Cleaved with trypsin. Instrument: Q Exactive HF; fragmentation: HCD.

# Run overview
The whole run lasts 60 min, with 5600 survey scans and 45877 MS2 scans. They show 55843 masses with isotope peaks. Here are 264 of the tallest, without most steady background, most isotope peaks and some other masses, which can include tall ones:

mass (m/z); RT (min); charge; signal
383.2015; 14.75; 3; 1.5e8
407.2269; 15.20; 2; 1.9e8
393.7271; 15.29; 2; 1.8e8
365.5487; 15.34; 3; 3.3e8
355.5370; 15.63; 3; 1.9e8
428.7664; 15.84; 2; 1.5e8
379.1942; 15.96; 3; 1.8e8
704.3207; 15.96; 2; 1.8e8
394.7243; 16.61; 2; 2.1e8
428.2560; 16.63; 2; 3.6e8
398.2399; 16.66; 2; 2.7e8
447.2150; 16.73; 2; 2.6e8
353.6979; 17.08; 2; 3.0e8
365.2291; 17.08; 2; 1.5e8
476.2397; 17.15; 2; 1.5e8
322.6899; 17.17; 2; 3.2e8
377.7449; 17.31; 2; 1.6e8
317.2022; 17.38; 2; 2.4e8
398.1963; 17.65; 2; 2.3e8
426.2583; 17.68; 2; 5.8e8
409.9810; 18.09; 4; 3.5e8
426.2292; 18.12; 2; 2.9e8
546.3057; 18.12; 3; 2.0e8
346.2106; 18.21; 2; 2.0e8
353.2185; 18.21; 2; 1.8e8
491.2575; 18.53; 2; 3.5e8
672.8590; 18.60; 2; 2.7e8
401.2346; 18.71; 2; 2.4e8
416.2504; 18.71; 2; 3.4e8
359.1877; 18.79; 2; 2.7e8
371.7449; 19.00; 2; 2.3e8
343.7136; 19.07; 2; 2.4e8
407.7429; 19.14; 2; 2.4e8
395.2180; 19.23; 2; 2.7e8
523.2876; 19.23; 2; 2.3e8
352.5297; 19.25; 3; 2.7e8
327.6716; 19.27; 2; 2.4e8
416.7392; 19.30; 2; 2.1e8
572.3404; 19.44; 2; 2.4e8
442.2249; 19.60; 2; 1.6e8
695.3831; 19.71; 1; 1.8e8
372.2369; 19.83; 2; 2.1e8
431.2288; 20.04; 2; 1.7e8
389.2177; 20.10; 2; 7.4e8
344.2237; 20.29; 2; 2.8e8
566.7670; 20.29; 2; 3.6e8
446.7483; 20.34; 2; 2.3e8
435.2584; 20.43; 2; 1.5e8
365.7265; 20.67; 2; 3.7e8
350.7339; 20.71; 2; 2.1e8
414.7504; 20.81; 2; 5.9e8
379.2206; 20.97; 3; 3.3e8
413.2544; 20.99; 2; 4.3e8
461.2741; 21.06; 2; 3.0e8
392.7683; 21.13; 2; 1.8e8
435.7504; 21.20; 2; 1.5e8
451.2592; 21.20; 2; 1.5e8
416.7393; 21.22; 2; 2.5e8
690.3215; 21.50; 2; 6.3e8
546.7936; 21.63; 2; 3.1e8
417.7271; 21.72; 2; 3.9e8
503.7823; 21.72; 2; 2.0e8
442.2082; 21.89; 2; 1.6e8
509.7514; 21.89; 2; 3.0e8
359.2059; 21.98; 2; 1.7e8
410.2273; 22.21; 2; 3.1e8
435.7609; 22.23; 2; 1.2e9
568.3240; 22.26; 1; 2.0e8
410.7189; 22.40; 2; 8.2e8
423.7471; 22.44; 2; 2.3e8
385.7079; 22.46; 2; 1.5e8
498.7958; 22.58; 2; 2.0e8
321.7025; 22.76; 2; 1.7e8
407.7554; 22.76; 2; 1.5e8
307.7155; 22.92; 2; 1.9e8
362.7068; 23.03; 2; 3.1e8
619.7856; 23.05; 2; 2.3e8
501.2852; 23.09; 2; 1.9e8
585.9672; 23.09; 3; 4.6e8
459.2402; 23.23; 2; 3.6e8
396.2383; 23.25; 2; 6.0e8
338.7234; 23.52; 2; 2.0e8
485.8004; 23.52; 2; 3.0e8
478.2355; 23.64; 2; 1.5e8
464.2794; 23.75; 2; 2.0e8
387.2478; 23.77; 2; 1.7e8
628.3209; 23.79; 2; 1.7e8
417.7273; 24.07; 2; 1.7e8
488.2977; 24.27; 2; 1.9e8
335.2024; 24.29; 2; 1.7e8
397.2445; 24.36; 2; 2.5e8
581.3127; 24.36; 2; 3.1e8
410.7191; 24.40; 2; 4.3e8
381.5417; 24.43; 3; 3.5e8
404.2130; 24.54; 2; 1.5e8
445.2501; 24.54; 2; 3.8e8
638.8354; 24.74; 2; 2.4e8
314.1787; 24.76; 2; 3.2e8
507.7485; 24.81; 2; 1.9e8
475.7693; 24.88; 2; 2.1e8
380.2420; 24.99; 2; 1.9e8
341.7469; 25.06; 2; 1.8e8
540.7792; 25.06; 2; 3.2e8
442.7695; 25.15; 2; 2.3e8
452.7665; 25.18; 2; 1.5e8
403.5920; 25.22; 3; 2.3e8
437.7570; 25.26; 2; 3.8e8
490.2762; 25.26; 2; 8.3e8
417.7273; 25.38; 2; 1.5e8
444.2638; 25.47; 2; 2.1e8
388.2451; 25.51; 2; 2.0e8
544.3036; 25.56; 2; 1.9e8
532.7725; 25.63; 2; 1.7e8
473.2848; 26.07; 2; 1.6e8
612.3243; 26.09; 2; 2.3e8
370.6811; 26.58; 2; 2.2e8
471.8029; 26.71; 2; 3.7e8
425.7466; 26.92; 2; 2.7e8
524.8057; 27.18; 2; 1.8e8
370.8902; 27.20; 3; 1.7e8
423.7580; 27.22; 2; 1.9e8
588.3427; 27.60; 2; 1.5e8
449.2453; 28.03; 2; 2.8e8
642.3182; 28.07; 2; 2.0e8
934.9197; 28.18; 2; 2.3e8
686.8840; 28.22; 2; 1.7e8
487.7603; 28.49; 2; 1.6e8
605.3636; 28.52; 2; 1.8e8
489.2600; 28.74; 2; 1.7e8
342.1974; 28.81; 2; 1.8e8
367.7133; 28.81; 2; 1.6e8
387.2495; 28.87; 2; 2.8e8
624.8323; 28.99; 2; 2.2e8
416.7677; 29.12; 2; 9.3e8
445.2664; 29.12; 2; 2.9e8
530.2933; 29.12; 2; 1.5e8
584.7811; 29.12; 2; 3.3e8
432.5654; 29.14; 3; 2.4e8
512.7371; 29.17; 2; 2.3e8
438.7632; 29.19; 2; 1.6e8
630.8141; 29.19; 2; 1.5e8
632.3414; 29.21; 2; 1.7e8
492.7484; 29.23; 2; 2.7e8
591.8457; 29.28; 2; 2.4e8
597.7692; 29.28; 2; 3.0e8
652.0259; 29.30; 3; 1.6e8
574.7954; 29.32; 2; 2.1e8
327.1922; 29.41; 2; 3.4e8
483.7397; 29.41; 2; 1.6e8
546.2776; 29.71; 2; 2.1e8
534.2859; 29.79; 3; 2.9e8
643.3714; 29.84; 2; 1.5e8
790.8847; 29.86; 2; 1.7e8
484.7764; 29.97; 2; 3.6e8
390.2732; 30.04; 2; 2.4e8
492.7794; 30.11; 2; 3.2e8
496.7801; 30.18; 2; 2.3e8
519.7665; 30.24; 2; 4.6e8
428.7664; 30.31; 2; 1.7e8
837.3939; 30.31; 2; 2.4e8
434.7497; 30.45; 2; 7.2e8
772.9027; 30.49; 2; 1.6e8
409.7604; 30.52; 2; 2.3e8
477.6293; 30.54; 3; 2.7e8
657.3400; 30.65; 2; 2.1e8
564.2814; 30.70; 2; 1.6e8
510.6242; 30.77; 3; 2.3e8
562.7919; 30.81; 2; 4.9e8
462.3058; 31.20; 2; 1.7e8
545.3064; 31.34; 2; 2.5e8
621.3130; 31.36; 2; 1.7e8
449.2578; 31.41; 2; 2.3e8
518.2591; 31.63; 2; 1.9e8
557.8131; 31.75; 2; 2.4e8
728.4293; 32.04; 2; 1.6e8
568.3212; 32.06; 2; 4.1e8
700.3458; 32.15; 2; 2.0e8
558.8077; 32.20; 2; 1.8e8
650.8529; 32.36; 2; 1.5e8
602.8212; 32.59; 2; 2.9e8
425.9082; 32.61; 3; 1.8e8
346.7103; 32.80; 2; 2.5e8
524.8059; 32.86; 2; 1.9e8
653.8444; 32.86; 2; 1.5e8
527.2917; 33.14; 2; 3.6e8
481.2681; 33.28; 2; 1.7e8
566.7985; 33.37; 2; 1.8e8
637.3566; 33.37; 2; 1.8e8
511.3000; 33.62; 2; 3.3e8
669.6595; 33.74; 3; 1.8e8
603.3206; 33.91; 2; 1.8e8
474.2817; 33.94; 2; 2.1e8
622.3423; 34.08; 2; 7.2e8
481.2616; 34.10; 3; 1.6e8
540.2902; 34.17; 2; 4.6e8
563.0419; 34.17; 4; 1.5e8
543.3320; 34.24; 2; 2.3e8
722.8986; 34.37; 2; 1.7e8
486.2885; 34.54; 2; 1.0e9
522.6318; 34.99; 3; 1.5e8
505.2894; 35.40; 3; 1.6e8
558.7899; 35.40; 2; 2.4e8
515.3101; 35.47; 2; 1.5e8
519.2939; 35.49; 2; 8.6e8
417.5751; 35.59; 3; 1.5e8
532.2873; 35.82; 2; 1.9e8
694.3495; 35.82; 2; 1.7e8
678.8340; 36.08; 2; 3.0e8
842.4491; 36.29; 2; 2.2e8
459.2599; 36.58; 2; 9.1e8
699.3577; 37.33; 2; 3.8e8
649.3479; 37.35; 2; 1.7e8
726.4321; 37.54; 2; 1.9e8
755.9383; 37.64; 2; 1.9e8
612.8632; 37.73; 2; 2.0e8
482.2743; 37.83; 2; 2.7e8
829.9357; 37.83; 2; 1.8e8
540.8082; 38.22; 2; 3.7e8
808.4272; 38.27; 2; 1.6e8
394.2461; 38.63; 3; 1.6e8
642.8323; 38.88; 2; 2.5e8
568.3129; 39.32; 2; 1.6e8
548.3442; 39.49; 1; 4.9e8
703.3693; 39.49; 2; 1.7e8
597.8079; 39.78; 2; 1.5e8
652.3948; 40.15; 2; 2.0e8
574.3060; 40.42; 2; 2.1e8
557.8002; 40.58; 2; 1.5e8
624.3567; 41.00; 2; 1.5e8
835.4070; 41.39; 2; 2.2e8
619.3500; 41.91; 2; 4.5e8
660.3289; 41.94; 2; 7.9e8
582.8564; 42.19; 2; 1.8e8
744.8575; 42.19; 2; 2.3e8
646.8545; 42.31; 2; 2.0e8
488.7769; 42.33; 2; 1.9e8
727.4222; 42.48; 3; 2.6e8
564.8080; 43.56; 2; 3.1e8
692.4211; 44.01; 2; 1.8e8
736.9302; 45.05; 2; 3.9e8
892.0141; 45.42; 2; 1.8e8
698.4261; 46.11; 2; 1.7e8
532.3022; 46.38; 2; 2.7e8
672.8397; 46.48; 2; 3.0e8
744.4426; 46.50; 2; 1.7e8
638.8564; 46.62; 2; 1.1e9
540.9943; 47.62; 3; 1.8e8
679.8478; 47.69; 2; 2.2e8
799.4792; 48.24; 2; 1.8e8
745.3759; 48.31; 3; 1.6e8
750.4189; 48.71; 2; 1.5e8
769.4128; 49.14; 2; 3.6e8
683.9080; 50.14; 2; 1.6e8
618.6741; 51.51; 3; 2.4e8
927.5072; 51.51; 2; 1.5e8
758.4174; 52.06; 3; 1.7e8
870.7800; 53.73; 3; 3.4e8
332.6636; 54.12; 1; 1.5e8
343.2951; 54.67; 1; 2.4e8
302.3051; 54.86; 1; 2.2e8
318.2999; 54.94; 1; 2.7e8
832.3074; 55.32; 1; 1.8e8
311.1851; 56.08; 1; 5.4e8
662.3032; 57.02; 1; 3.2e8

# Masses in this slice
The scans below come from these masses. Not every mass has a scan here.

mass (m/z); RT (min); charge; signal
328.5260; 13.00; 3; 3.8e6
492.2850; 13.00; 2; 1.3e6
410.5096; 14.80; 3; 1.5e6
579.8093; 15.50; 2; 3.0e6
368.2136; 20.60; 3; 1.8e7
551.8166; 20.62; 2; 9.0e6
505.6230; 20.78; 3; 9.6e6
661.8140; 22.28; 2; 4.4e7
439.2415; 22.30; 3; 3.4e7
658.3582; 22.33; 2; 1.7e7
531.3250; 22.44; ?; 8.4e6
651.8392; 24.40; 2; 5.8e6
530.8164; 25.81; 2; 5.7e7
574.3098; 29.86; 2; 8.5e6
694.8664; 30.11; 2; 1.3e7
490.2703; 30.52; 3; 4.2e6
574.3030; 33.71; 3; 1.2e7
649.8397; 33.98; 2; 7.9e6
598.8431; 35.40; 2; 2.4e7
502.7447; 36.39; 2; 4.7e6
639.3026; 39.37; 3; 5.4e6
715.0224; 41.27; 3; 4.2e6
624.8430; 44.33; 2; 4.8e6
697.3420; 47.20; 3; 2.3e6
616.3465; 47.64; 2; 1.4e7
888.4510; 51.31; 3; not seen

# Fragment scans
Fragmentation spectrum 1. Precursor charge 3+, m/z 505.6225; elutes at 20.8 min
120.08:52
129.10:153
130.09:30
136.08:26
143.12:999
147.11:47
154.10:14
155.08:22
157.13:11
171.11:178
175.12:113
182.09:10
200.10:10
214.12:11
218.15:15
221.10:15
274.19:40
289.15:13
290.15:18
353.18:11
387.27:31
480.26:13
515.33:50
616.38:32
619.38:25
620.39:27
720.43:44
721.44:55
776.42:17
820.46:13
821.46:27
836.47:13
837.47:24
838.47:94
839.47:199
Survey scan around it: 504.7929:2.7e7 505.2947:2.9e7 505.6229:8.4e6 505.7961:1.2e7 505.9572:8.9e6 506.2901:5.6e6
Ions assigned:
- y1-H2O, 129.10
- y1-NH3, 130.09
- y1, 147.11
- b2-H2O, 182.09
- b2, 200.10
- y2, 218.15
- b4-NH3, 353.18
- b6-H2O, 480.26
- b8-H2O, 721.44
- y7, 776.42
Possible identities:
1) QAAVAGLKEQLSTAK (0.90)

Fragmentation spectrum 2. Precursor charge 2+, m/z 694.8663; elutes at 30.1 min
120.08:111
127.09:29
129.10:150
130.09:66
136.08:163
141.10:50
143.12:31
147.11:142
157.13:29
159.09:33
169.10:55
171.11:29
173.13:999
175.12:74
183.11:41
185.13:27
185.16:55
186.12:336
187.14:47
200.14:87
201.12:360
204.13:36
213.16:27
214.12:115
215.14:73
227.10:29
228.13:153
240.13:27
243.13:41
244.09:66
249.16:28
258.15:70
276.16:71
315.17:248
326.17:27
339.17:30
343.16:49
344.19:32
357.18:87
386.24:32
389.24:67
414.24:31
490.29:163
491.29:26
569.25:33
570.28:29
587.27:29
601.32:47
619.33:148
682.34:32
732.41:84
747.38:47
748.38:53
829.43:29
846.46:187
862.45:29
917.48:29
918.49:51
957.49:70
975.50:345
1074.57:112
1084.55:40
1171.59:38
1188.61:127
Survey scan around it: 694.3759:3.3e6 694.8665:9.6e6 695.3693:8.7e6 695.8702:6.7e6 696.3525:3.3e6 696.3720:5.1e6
Ions assigned:
- y1-H2O, 129.10
- y1-NH3, 130.09
- y1, 147.11
- a2, 173.13
- b2-H2O, 183.11
- int(NV-CO), 186.12
- int(TL-CO), 187.14
- int(LN-CO), 200.14
- b2, 201.12
- int(NV), 214.12
- int(TL), 215.14
- int(LN), 228.13
- int(IE), 243.13
- int(EN), 244.09
- y2-H2O, 258.15
- y2, 276.16
- b3, 315.17
- int(ENI-H2O), 339.17
- int(NVE), 343.16
- int(ENI), 357.18
- y3, 389.24
- y4, 490.29
- y5-H2O, 601.32
- y5, 619.33
- y6, 732.41
- y7-NH3, 829.43
- y7, 846.46
- y8-H2O, 957.49
- y8, 975.50
- y9, 1074.57
- y10-NH3, 1171.59
- y10, 1188.61
Possible identities:
1) SLNVENIETLEK (0.99)

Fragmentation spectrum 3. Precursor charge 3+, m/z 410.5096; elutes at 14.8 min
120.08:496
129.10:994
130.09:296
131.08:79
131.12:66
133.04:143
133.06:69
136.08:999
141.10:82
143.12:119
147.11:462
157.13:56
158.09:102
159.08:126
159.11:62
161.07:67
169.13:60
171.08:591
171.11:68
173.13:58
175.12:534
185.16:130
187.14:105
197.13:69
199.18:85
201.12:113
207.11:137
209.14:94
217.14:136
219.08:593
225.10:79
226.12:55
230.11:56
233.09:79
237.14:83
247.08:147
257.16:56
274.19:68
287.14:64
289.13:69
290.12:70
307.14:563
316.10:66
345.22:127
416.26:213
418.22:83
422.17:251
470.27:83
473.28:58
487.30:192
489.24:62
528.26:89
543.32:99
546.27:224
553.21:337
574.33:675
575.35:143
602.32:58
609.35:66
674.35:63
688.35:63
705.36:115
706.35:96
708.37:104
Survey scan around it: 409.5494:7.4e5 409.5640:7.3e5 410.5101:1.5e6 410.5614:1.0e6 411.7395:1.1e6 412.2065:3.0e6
Ions assigned:
- y1-H2O, 129.10
- y1-NH3, 130.09
- imm(C(cam)), 133.04
- y1, 147.11
- int(TGA), 230.11
- int(TGAG), 287.14
- y2-H2O, 289.13
- y2-NH3, 290.12
- y2, 307.14
- y3, 422.17
- b5, 489.24
- b6-H2O, 528.26
- b6, 546.27
- y4, 553.21
Possible identities:
1) KMTGAGMMDC[Carbamidomethyl]K (0.99)

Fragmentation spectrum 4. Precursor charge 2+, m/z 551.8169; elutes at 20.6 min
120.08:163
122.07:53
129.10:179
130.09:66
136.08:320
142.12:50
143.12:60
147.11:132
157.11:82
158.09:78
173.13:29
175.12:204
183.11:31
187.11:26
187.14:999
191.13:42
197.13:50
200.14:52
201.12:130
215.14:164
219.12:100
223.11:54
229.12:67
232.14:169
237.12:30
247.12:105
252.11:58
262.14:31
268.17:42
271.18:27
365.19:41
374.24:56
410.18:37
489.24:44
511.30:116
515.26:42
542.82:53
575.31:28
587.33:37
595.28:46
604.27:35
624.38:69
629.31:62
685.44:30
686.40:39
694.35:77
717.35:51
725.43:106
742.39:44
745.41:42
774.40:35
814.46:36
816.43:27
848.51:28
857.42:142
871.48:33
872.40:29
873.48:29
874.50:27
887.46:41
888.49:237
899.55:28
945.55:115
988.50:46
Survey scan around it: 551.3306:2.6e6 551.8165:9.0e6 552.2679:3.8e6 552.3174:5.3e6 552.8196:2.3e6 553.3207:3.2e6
Ions assigned:
- y1-H2O, 129.10
- y1-NH3, 130.09
- imm(Y), 136.08
- y1, 147.11
- a2, 187.14
- b2-H2O, 197.13
- b2, 215.14
- int(HN), 252.11
- int(IHN), 365.19
- y3, 374.24
- y4, 511.30
- y5, 624.38
- y6, 725.43
- y7, 888.49
Possible identities:
1) TIYTIHNLK (0.99)
Probable second peptide in the scan: RPYAVVQLR (2+, m/z 551.33): y1 175.12, b5 587.33, y6 685.44, b7 814.46, y8 945.55

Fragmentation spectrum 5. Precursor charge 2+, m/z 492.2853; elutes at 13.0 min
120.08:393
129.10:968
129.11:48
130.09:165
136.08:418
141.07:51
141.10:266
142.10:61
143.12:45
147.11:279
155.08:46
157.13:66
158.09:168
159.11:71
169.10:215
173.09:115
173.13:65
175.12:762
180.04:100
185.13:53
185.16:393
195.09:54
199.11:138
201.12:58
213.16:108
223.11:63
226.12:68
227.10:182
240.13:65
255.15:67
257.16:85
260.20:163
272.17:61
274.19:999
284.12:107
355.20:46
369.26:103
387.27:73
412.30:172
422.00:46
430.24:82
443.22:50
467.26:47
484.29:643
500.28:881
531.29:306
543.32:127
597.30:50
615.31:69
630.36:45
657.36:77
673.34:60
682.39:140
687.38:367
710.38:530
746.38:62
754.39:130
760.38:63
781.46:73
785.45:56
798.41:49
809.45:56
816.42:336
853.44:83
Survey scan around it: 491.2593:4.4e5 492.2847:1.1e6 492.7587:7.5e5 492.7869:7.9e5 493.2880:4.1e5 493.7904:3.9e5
Ions assigned:
- imm(R), 129.11
- y1-NH3, 158.09
- y1, 175.12
- a2, 185.16
- int(PE-CO), 199.11
- b2, 213.16
- int(PE), 227.10
- y2-NH3, 257.16
- y2, 274.19
- b3, 369.26
- b4-NH3, 467.26
- b4, 484.29
- y4, 500.28
- y5-H2O, 597.30
- y5, 615.31
- a6, 682.39
- b6, 710.38
- y6-NH3, 754.39
- a7, 781.46
- b7, 809.45
Possible identities:
1) LVRDPEVR (0.95)

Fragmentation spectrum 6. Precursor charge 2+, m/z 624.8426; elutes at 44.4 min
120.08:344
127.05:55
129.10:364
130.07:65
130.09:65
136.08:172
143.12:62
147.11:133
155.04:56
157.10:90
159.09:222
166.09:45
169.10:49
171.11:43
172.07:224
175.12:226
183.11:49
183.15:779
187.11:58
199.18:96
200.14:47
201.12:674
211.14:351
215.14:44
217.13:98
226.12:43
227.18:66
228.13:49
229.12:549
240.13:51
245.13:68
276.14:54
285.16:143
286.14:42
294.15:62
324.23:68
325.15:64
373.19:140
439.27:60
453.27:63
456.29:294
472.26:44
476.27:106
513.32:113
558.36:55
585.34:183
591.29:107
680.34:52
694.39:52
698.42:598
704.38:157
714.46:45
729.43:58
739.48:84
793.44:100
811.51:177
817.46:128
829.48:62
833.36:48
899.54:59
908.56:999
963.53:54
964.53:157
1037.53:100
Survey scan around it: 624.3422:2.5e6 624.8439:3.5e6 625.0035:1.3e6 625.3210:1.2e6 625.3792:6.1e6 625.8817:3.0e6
Ions assigned:
- y1-H2O, 129.10
- y1-NH3, 130.09
- y1, 147.11
- b2-NH3, 155.04
- imm(W), 159.09
- b2, 172.07
- y2-H2O, 276.14
- b3, 285.16
- y2, 294.15
- b4-NH3, 325.15
- y5, 680.34
- y6-CH4SO, 729.43
- y8-CH4SO, 899.54
- y8, 963.53
- y8 13C, 964.53
Possible identities:
1) GNIGILSWLM[Oxidation]K with an M+1 precursor (0.80)

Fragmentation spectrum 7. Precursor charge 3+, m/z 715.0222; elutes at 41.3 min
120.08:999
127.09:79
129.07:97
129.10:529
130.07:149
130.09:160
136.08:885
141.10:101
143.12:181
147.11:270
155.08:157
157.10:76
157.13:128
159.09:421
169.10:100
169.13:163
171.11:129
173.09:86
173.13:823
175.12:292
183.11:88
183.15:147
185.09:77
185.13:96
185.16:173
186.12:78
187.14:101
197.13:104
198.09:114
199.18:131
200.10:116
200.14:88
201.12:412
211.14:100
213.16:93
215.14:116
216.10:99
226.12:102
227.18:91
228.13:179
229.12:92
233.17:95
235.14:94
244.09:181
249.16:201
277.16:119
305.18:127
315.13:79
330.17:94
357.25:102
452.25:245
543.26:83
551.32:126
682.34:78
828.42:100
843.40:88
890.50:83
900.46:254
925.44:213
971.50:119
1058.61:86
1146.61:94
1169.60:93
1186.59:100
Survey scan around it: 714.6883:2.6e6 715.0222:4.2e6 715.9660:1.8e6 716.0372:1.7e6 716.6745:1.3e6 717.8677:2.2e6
Ions assigned:
- imm(F), 120.08
- y1-H2O, 129.10
- y1-NH3, 130.09
- imm(Y), 136.08
- y1, 147.11
- int(TA-H2O), 155.08
- int(AL-CO), 157.13
- imm(W), 159.09
- int(TA), 173.09
- a2, 173.13
- b2-H2O, 183.11
- int(AL), 185.13
- int(NT-H2O), 198.09
- int(AQ), 200.10
- int(LN-CO), 200.14
- b2, 201.12
- int(NT), 216.10
- int(LN), 228.13
- int(VE), 229.12
- int(QD), 244.09
- y3, 305.18
- int(AQD), 315.13
- b3, 330.17
- y4, 452.25
- y5, 551.32
- y7, 900.46
- y8, 971.50
- y10, 1186.59
Possible identities:
1) TVEAQDQALNTAWYVFGTK with an M+1 precursor (0.99)

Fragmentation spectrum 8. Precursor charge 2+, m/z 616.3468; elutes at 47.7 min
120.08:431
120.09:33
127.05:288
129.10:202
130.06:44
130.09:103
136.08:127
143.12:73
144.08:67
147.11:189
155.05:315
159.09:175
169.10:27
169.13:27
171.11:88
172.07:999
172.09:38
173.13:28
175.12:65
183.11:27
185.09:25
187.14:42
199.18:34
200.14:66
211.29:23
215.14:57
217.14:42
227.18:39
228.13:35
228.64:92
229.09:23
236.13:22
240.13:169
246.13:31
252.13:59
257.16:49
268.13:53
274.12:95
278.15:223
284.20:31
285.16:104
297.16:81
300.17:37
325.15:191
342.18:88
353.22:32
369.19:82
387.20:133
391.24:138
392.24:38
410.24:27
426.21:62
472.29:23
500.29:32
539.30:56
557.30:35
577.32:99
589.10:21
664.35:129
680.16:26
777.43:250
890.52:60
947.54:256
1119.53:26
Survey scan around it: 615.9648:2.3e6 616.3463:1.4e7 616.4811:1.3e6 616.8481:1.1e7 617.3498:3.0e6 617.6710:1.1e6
Ions assigned:
- y1-H2O, 129.10
- y1-NH3, 130.09
- int(IG-CO), 143.12
- a2, 144.08
- y1, 147.11
- b2-NH3, 155.05
- imm(W), 159.09
- int(IG), 171.11
- b2, 172.07
- int(IL-CO), 199.18
- int(NI-CO), 200.14
- int(IL), 227.18
- int(NI), 228.13
- int(SW-CO), 246.13
- a3, 257.16
- b3-NH3, 268.13
- int(SW), 274.12
- y2, 278.15
- int(IGI), 284.20
- b3, 285.16
- int(WL), 300.17
- b4-NH3, 325.15
- b4, 342.18
- int(LSW-H2O), 369.19
- int(LSW), 387.20
- y3, 391.24
- y4, 577.32
- y5, 664.35
- y6, 777.43
- y7, 890.52
- y8, 947.54
Possible identities:
1) GNIGILSWLMK (0.99)

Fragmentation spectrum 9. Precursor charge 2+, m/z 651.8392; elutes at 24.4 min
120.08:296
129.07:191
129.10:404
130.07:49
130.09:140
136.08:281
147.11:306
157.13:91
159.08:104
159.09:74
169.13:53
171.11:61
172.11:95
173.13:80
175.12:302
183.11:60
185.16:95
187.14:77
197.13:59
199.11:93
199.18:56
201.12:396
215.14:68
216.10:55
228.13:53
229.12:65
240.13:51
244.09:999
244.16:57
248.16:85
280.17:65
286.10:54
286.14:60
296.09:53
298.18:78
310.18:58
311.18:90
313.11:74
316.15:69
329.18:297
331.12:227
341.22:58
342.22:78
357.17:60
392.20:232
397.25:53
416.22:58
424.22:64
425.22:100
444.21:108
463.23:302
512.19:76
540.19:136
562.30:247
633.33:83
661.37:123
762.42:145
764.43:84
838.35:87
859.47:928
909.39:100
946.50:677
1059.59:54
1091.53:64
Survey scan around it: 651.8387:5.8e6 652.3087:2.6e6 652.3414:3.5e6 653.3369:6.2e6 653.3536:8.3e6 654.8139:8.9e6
Ions assigned:
- y1-H2O, 129.10
- y1-NH3, 130.09
- y1, 147.11
- a2, 216.10
- b2, 244.09
- b3-H2O, 313.11
- int(DSL), 316.15
- b3, 331.12
- a4, 416.22
- b4, 444.21
- y9, 859.47
- y11, 1059.59
Possible identities:
1) QDSLVLMPTGGGK (0.30)

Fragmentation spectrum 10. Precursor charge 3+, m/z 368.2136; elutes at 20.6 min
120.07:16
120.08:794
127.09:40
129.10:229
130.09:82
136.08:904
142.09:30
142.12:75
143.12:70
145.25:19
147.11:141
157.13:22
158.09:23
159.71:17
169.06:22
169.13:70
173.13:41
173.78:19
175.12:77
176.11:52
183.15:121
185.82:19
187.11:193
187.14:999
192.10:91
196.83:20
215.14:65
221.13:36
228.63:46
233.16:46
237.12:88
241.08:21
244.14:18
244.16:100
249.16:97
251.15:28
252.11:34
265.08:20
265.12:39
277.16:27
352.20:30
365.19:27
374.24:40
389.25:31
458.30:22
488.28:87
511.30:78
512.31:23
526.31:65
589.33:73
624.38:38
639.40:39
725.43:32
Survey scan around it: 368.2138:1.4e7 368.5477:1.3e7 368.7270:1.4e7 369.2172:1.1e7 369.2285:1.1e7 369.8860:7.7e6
The same neutral mass as scan 4, at another charge and at about the same time. Recurring here: that scan's b2, y1, y3, y4, y5 and y6.
Ions assigned:
- y1-H2O, 129.10
- y1-NH3, 130.09
- imm(Y), 136.08
- y1, 147.11
- a2, 187.14
- b2, 215.14
- int(YT-CO), 237.12
- int(IY-CO), 249.16
- int(IH), 251.15
- int(HN), 252.11
- int(YT), 265.12
- int(IY), 277.16
- int(TIH), 352.20
- int(IHN), 365.19
- y3, 374.24
- y4, 511.30
- y5, 624.38
- y6, 725.43
Possible identities:
1) TIYTIHNLK (0.99)

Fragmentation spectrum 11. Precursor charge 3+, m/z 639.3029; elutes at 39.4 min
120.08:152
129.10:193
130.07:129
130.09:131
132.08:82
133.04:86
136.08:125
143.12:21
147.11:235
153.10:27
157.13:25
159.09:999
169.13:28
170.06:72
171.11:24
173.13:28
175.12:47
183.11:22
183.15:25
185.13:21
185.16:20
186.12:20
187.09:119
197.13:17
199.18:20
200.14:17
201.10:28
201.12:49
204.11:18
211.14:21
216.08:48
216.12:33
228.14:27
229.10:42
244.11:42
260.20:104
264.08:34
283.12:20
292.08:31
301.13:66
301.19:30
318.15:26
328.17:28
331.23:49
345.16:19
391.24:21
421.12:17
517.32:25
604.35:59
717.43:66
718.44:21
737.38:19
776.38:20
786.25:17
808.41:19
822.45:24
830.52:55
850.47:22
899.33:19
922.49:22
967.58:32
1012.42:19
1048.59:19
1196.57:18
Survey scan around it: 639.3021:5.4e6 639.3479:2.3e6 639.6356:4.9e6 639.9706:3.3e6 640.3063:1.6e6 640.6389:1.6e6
Ions assigned:
- y1-H2O, 129.10
- y1-NH3, 130.09
- imm(C(cam)), 133.04
- y1, 147.11
- int(AL-CO), 157.13
- imm(W), 159.09
- int(LS-CO), 173.13
- int(LS-H2O), 183.11
- int(AL), 185.13
- int(LS), 201.12
- int(GW), 244.11
- y2, 260.20
- int(C[Carbamidomethyl]M-CO), 264.08
- int(C[Carbamidomethyl]M), 292.08
- b3, 301.13
- y3, 331.23
- int(SWA), 345.16
- int(C[Carbamidomethyl]ME), 421.12
- y4, 517.32
- y5, 604.35
- y6, 717.43
- y7, 830.52
- y8, 967.58
Possible identities:
1) GGWC[Carbamidomethyl]MENNHLLSWALK (0.99)

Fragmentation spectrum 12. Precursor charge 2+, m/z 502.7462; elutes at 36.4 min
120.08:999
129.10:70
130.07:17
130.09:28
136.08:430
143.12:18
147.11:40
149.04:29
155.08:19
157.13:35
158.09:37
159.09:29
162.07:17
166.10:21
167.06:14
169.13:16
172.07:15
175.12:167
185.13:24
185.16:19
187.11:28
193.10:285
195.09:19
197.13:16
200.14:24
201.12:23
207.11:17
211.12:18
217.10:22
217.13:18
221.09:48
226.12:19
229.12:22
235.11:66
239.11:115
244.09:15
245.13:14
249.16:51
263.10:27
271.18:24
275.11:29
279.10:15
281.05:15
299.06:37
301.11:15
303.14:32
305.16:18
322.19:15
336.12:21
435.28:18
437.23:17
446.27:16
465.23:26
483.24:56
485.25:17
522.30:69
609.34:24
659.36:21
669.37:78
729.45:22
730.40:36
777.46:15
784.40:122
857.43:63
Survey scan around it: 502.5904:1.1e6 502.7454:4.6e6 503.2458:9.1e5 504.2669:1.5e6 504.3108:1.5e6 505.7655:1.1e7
Ions assigned:
- imm(F), 120.08
- imm(Y), 136.08
- y1-NH3, 158.09
- y1, 175.12
- a2, 193.10
- int(FS-CO), 207.11
- int(FS-H2O), 217.10
- b2, 221.09
- int(FS), 235.11
- int(DF), 263.10
- y2-NH3, 271.18
- int(YD), 279.10
- b3, 336.12
- y3, 435.28
- y7-H2O++, 465.23
- y4, 522.30
- y5, 669.37
- y6, 784.40
Possible identities:
1) GYDFSFLR (0.99)

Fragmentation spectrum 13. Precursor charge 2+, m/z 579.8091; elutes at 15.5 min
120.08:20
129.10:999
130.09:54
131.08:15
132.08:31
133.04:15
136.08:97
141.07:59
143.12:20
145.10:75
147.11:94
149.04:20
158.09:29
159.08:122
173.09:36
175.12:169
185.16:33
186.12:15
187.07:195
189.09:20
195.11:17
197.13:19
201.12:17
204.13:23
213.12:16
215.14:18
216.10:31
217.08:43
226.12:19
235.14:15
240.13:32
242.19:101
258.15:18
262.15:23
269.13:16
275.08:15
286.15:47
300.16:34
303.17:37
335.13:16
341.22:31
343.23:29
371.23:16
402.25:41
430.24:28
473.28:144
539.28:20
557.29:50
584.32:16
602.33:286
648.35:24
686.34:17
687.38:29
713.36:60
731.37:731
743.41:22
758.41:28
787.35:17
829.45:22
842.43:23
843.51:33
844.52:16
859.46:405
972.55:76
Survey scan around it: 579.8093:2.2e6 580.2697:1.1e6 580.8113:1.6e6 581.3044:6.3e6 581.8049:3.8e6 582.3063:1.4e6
Ions assigned:
- y1-NH3, 158.09
- a2, 159.08
- y1, 175.12
- b2, 187.07
- int(KE-H2O), 240.13
- int(IK), 242.19
- int(KE), 258.15
- y2-NH3, 286.15
- b3, 300.16
- y2, 303.17
- int(EIK), 371.23
- y3, 402.25
- y7++, 430.24
- y4, 473.28
- b5-H2O, 539.28
- b5, 557.29
- y5-H2O, 584.32
- y5, 602.33
- b6, 686.34
- y6-H2O, 713.36
- y6, 731.37
- y7-NH3, 842.43
- y7, 859.46
- y8, 972.55
Possible identities:
1) GEIKEEAVQR (0.99)

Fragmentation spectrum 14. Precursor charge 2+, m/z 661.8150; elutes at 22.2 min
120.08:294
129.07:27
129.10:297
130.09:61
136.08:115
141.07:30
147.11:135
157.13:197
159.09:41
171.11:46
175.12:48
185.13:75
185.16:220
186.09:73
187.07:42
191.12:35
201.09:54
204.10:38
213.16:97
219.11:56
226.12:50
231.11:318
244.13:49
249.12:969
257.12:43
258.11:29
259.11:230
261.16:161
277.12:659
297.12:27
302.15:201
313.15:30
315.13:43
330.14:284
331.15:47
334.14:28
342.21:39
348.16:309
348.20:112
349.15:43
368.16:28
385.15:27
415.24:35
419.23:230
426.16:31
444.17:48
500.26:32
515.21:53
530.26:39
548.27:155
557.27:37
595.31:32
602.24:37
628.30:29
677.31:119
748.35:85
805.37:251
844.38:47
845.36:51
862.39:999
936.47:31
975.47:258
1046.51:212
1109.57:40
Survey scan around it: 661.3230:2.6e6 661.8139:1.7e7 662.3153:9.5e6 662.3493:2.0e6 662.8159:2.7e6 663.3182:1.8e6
Ions assigned:
- imm(F), 120.08
- int(GA), 129.07
- y1-H2O, 129.10
- y1-NH3, 130.09
- y1, 147.11
- int(AL-CO), 157.13
- int(LG), 171.11
- int(AL), 185.13
- int(GGA), 186.09
- int(FA-CO), 191.12
- int(AE), 201.09
- int(FA), 219.11
- y2-NH3, 244.13
- a2, 249.12
- int(GAE), 258.11
- b2-H2O, 259.11
- y2, 261.16
- b2, 277.12
- int(GGAE), 315.13
- b3-H2O, 330.14
- b3, 348.16
- y4, 419.23
- y5-H2O, 530.26
- y5, 548.27
- b6-H2O, 557.27
- y6, 677.31
- y7, 748.35
- y8, 805.37
- y9-H2O, 844.38
- y9-NH3, 845.36
- y9, 862.39
- y10, 975.47
- y11, 1046.51
Possible identities:
1) EFALGGAEEASNK (0.99)

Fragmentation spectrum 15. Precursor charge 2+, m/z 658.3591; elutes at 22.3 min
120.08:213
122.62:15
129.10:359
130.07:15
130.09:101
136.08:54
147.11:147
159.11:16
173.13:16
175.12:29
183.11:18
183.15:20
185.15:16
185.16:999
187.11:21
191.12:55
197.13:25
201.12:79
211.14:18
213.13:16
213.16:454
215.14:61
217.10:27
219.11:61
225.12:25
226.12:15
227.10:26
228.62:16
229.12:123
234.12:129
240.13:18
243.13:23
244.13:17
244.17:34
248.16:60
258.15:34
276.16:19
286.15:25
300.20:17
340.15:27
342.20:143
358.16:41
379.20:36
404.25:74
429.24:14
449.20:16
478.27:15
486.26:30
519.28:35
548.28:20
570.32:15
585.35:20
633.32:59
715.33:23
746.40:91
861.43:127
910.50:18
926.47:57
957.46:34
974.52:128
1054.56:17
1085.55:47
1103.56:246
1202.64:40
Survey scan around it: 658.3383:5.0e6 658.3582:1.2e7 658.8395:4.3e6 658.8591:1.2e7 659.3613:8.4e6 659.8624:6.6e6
Ions assigned:
- y1-H2O, 129.10
- y1-NH3, 130.09
- y1, 147.11
- a2, 185.16
- int(VE-CO), 201.12
- b2, 213.16
- int(EL-CO), 215.14
- int(EL-H2O), 225.12
- int(VE), 229.12
- int(EL), 243.13
- y2-H2O, 258.15
- y2, 276.16
- b3, 342.20
- y3, 404.25
- y4, 519.28
- b5, 570.32
- y5, 633.32
- y6, 746.40
- y7, 861.43
- y8, 974.52
- y9-H2O, 1085.55
- y9, 1103.56
- y10, 1202.64
Possible identities:
1) IVELDLNDKEK (0.99)

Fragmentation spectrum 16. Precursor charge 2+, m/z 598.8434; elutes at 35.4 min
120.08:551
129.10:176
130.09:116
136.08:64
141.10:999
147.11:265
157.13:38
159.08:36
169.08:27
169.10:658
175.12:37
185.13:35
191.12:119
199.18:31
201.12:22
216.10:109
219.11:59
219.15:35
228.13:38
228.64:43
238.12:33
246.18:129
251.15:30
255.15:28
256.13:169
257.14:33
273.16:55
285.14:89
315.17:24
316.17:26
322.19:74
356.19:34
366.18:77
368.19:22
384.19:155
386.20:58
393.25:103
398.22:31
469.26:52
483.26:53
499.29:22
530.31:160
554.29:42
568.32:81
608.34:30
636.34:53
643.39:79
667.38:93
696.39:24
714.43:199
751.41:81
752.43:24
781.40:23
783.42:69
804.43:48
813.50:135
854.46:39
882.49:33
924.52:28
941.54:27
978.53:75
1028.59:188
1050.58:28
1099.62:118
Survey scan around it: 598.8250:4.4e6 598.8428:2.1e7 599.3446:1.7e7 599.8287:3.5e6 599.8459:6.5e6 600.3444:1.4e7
Ions assigned:
- imm(F), 120.08
- y1-H2O, 129.10
- y1-NH3, 130.09
- a2, 141.10
- y1, 147.11
- int(AL-CO), 157.13
- int(AS), 159.08
- b2, 169.10
- int(AL), 185.13
- int(SQ), 216.10
- a3, 228.13
- b3-H2O, 238.12
- y2, 246.18
- int(LH), 251.15
- b3, 256.13
- int(HF-CO), 257.14
- int(HF), 285.14
- int(SQV), 315.17
- int(ALH), 322.19
- a4, 356.19
- b4-H2O, 366.18
- b4, 384.19
- int(ASQV), 386.20
- y3, 393.25
- int(LHF), 398.22
- int(ALHF), 469.26
- b5, 483.26
- y4, 530.31
- b6, 554.29
- y5, 643.39
- b7, 667.38
- y6, 714.43
- b8, 804.43
- y7, 813.50
- y8-NH3, 924.52
- y9, 1028.59
- b10, 1050.58
- y10, 1099.62
Possible identities:
1) PASQVALHFVK (0.99)

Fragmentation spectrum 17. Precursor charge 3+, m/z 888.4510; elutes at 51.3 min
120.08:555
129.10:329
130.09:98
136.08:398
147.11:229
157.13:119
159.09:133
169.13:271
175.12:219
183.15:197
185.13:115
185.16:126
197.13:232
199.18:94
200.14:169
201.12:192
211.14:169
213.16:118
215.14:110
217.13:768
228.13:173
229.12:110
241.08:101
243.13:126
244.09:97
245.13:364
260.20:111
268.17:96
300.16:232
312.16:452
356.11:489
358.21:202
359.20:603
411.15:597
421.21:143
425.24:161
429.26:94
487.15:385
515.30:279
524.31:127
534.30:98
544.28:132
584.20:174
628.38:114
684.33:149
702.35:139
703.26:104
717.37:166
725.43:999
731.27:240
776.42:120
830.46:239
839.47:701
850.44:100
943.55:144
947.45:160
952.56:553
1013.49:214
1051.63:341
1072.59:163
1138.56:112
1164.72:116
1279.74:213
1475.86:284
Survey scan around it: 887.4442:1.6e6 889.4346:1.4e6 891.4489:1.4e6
Ions assigned:
- imm(F), 120.08
- int(LA-CO), 157.13
- int(PV-CO), 169.13
- y1, 175.12
- int(PL-CO), 183.15
- int(LA), 185.13
- int(IV-CO), 185.16
- int(PV), 197.13
- int(LN-CO), 200.14
- int(DI-CO), 201.12
- int(PL), 211.14
- int(IV), 213.16
- int(PF-CO), 217.13
- int(LN), 228.13
- int(DI), 229.12
- b2, 241.08
- int(ADG), 244.09
- int(PF), 245.13
- int(PLG), 268.17
- int(LAD), 300.16
- int(PVD), 312.16
- b3, 356.11
- int(PFL), 358.21
- y3, 359.20
- int(PVDI), 425.24
- b4, 487.15
- y5, 515.30
- int(PVDIV), 524.31
- int(PFLAD), 544.28
- b5, 584.20
- y6, 628.38
- y7, 725.43
- b6, 731.27
- y8, 839.47
- y9, 952.56
- y10, 1051.63
- y11, 1164.72
- y12, 1279.74
- y14, 1475.86
Possible identities:
1) [Gln->pyro-Glu]-QEDMPFLADGTPVDIVLNPLGVPSR (0.99)

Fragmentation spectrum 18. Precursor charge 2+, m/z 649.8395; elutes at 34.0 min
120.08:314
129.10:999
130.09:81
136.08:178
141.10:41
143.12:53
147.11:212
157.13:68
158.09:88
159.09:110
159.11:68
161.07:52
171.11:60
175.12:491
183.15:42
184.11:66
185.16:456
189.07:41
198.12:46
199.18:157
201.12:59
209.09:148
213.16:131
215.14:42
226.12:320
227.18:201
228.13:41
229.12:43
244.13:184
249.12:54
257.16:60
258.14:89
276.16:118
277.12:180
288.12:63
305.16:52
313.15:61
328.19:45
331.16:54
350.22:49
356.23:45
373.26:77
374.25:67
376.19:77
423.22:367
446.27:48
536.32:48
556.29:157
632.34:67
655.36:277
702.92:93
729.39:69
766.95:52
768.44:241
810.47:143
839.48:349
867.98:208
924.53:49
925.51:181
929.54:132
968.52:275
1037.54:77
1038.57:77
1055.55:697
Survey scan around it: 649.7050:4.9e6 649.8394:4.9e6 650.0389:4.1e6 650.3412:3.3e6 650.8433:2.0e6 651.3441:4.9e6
Ions assigned:
- imm(F), 120.08
- y1-NH3, 158.09
- y1, 175.12
- b2-H2O, 226.12
- b2, 244.13
- int(SEA), 288.12
- y2-NH3, 305.16
- b3-H2O, 313.15
- b3, 331.16
- y4, 556.29
- y5, 655.36
- y6, 768.44
- y7, 839.48
- y8, 968.52
- y9-H2O, 1037.54
- y9, 1055.55
Possible identities:
1) DKSEAIVSFFR (0.99)
Probable second peptide in the scan: VLDSGAPIRIPVGPETLGR (3+, m/z 649.70): b2 213.16, b3 328.19, y4 446.27, y7 729.39, y9 925.51

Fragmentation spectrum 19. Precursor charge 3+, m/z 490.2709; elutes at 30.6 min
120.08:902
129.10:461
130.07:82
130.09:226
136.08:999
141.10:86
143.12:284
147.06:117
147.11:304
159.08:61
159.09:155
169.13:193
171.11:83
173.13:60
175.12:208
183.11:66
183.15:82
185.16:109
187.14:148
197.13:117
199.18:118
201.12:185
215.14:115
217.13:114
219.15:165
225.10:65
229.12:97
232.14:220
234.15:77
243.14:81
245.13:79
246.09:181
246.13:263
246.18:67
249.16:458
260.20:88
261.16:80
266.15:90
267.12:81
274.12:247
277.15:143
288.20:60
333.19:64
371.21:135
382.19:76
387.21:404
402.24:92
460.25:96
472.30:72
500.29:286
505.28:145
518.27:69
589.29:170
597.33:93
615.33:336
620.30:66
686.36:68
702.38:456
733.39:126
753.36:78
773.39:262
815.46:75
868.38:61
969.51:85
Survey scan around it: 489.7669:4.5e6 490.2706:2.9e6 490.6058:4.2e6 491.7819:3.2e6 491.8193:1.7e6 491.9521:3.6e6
Ions assigned:
- imm(F), 120.08
- y1-H2O, 129.10
- y1-NH3, 130.09
- a1, 147.06
- y1, 147.11
- y2, 234.15
- a2, 246.13
- b2, 274.12
- y3, 371.21
- int(PFH), 382.19
- b3, 387.21
- a4, 472.30
- b4, 500.29
- y4, 518.27
- y5, 615.33
- y6, 686.36
- y7, 773.39
- y9, 969.51
Possible identities:
1) C[Propionamide]VILPVSAPFHSK (0.75)

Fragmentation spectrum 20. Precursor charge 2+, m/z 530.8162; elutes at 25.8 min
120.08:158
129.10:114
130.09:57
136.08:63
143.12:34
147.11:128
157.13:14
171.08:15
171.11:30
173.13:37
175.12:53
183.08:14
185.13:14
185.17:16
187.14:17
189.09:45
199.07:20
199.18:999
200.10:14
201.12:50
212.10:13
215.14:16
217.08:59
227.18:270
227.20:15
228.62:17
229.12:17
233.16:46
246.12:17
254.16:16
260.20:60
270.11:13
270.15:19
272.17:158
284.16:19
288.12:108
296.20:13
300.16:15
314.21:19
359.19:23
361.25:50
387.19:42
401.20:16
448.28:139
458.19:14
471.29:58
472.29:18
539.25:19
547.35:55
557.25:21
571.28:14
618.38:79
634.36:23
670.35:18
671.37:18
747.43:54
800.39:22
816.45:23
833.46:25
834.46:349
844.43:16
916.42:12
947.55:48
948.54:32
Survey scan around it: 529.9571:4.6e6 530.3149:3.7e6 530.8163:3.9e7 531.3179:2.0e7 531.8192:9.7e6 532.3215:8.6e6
Ions assigned:
- y1-H2O, 129.10
- y1-NH3, 130.09
- int(AV-CO), 143.12
- y1, 147.11
- int(ST-H2O), 171.08
- int(AV), 171.11
- int(LS-CO), 173.13
- int(TL-CO), 187.14
- int(ST), 189.09
- int(SE-H2O), 199.07
- a2, 199.18
- int(LS), 201.12
- int(TL), 215.14
- int(SE), 217.08
- b2, 227.18
- y2, 260.20
- int(SEA-H2O), 270.11
- int(SEA), 288.12
- b3-H2O, 296.20
- int(EAV), 300.16
- b3, 314.21
- int(AVST), 359.19
- y3, 361.25
- int(SEAV), 387.19
- int(LSEA), 401.20
- y4, 448.28
- y5, 547.35
- y6, 618.38
- y7, 747.43
- y8-H2O, 816.45
- y8, 834.46
- y9, 947.55
Possible identities:
1) LLSEAVSTLK (0.99)

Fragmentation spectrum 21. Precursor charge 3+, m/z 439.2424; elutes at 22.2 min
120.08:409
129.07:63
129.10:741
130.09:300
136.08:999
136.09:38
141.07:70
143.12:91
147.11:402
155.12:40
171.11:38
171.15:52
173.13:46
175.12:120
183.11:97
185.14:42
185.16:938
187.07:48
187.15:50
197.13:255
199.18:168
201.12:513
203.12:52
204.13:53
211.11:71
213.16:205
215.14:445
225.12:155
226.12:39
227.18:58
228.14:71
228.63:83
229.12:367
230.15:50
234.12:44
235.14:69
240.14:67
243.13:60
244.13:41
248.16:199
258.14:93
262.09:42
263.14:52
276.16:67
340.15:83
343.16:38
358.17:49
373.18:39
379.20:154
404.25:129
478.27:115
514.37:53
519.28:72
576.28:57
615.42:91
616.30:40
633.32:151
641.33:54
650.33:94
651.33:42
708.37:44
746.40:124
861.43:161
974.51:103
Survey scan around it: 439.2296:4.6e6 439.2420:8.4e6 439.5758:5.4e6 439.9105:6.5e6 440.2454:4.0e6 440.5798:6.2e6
The same neutral mass as scan 15, in a different charge state and at about the same time. Shared peaks include that scan's y1, y2, y3, y4, y5, y6, y7 and y8.
Ions assigned:
- y1-H2O, 129.10
- y1-NH3, 130.09
- y1, 147.11
- a2, 185.16
- b2, 213.16
- y2-H2O, 258.14
- y2, 276.16
- int(DLN), 343.16
- y3, 404.25
- y4, 519.28
- y5-NH3, 616.30
- y5, 633.32
- y6, 746.40
- y7, 861.43
- y8, 974.51
Possible identities:
1) IVELDLNDKEK (0.99)

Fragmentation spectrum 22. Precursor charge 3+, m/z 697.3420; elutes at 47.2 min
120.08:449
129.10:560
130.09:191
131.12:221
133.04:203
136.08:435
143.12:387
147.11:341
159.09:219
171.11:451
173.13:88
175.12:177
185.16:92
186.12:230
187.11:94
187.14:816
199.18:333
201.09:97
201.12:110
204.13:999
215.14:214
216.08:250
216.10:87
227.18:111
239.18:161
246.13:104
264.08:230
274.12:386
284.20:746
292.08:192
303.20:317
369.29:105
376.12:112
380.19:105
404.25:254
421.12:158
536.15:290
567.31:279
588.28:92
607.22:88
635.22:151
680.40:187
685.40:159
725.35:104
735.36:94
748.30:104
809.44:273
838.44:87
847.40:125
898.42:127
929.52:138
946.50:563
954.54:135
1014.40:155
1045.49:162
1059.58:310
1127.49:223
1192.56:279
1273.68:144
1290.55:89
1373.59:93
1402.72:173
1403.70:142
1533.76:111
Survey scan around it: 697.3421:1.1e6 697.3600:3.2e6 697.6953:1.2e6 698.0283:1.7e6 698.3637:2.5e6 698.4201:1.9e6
Ions assigned:
- imm(F), 120.08
- imm(Y), 136.08
- y1, 175.12
- a2, 187.14
- b2, 215.14
- y5, 735.36
- y6, 898.42
- y7, 1045.49
- y8, 1192.56
Possible identities:
1) TIAEVGNNVFFYFFEHR (0.90)
Probable second peptide in the scan: LGIIC[Carbamidomethyl]MEDVIHEIYTVGK (3+, m/z 697.36): y1 147.11, b2 171.11, y2 204.13, b3 284.20, y3 303.20, y4 404.25, y5 567.31, y7 809.44, y8 946.50, y9 1059.58, y11 1273.68, y12 1402.72, y13 1533.76

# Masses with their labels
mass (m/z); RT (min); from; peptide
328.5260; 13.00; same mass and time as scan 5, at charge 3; LVRDPEVR
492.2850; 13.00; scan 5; LVRDPEVR
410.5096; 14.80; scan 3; KMTGAGMMDC[Carbamidomethyl]K
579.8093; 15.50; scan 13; GEIKEEAVQR
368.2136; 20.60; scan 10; TIYTIHNLK
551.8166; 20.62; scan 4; TIYTIHNLK
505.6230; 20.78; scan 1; QAAVAGLKEQLSTAK
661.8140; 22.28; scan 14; EFALGGAEEASNK
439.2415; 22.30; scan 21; IVELDLNDKEK
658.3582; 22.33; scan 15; IVELDLNDKEK
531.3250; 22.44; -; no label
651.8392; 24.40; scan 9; QDSLVLMPTGGGK (only a guess)
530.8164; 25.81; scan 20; LLSEAVSTLK
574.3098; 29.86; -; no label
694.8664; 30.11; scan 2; SLNVENIETLEK
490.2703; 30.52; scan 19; C[Propionamide]VILPVSAPFHSK (uncertain)
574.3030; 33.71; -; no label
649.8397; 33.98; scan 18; DKSEAIVSFFR
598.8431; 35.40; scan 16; PASQVALHFVK
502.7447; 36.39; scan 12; GYDFSFLR
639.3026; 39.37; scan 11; GGWC[Carbamidomethyl]MENNHLLSWALK
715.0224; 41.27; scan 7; TVEAQDQALNTAWYVFGTK with an M+1 precursor
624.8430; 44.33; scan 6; GNIGILSWLM[Oxidation]K with an M+1 precursor (uncertain)
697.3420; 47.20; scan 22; TIAEVGNNVFFYFFEHR
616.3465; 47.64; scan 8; GNIGILSWLMK
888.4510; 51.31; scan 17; [Gln->pyro-Glu]-QEDMPFLADGTPVDIVLNPLGVPSR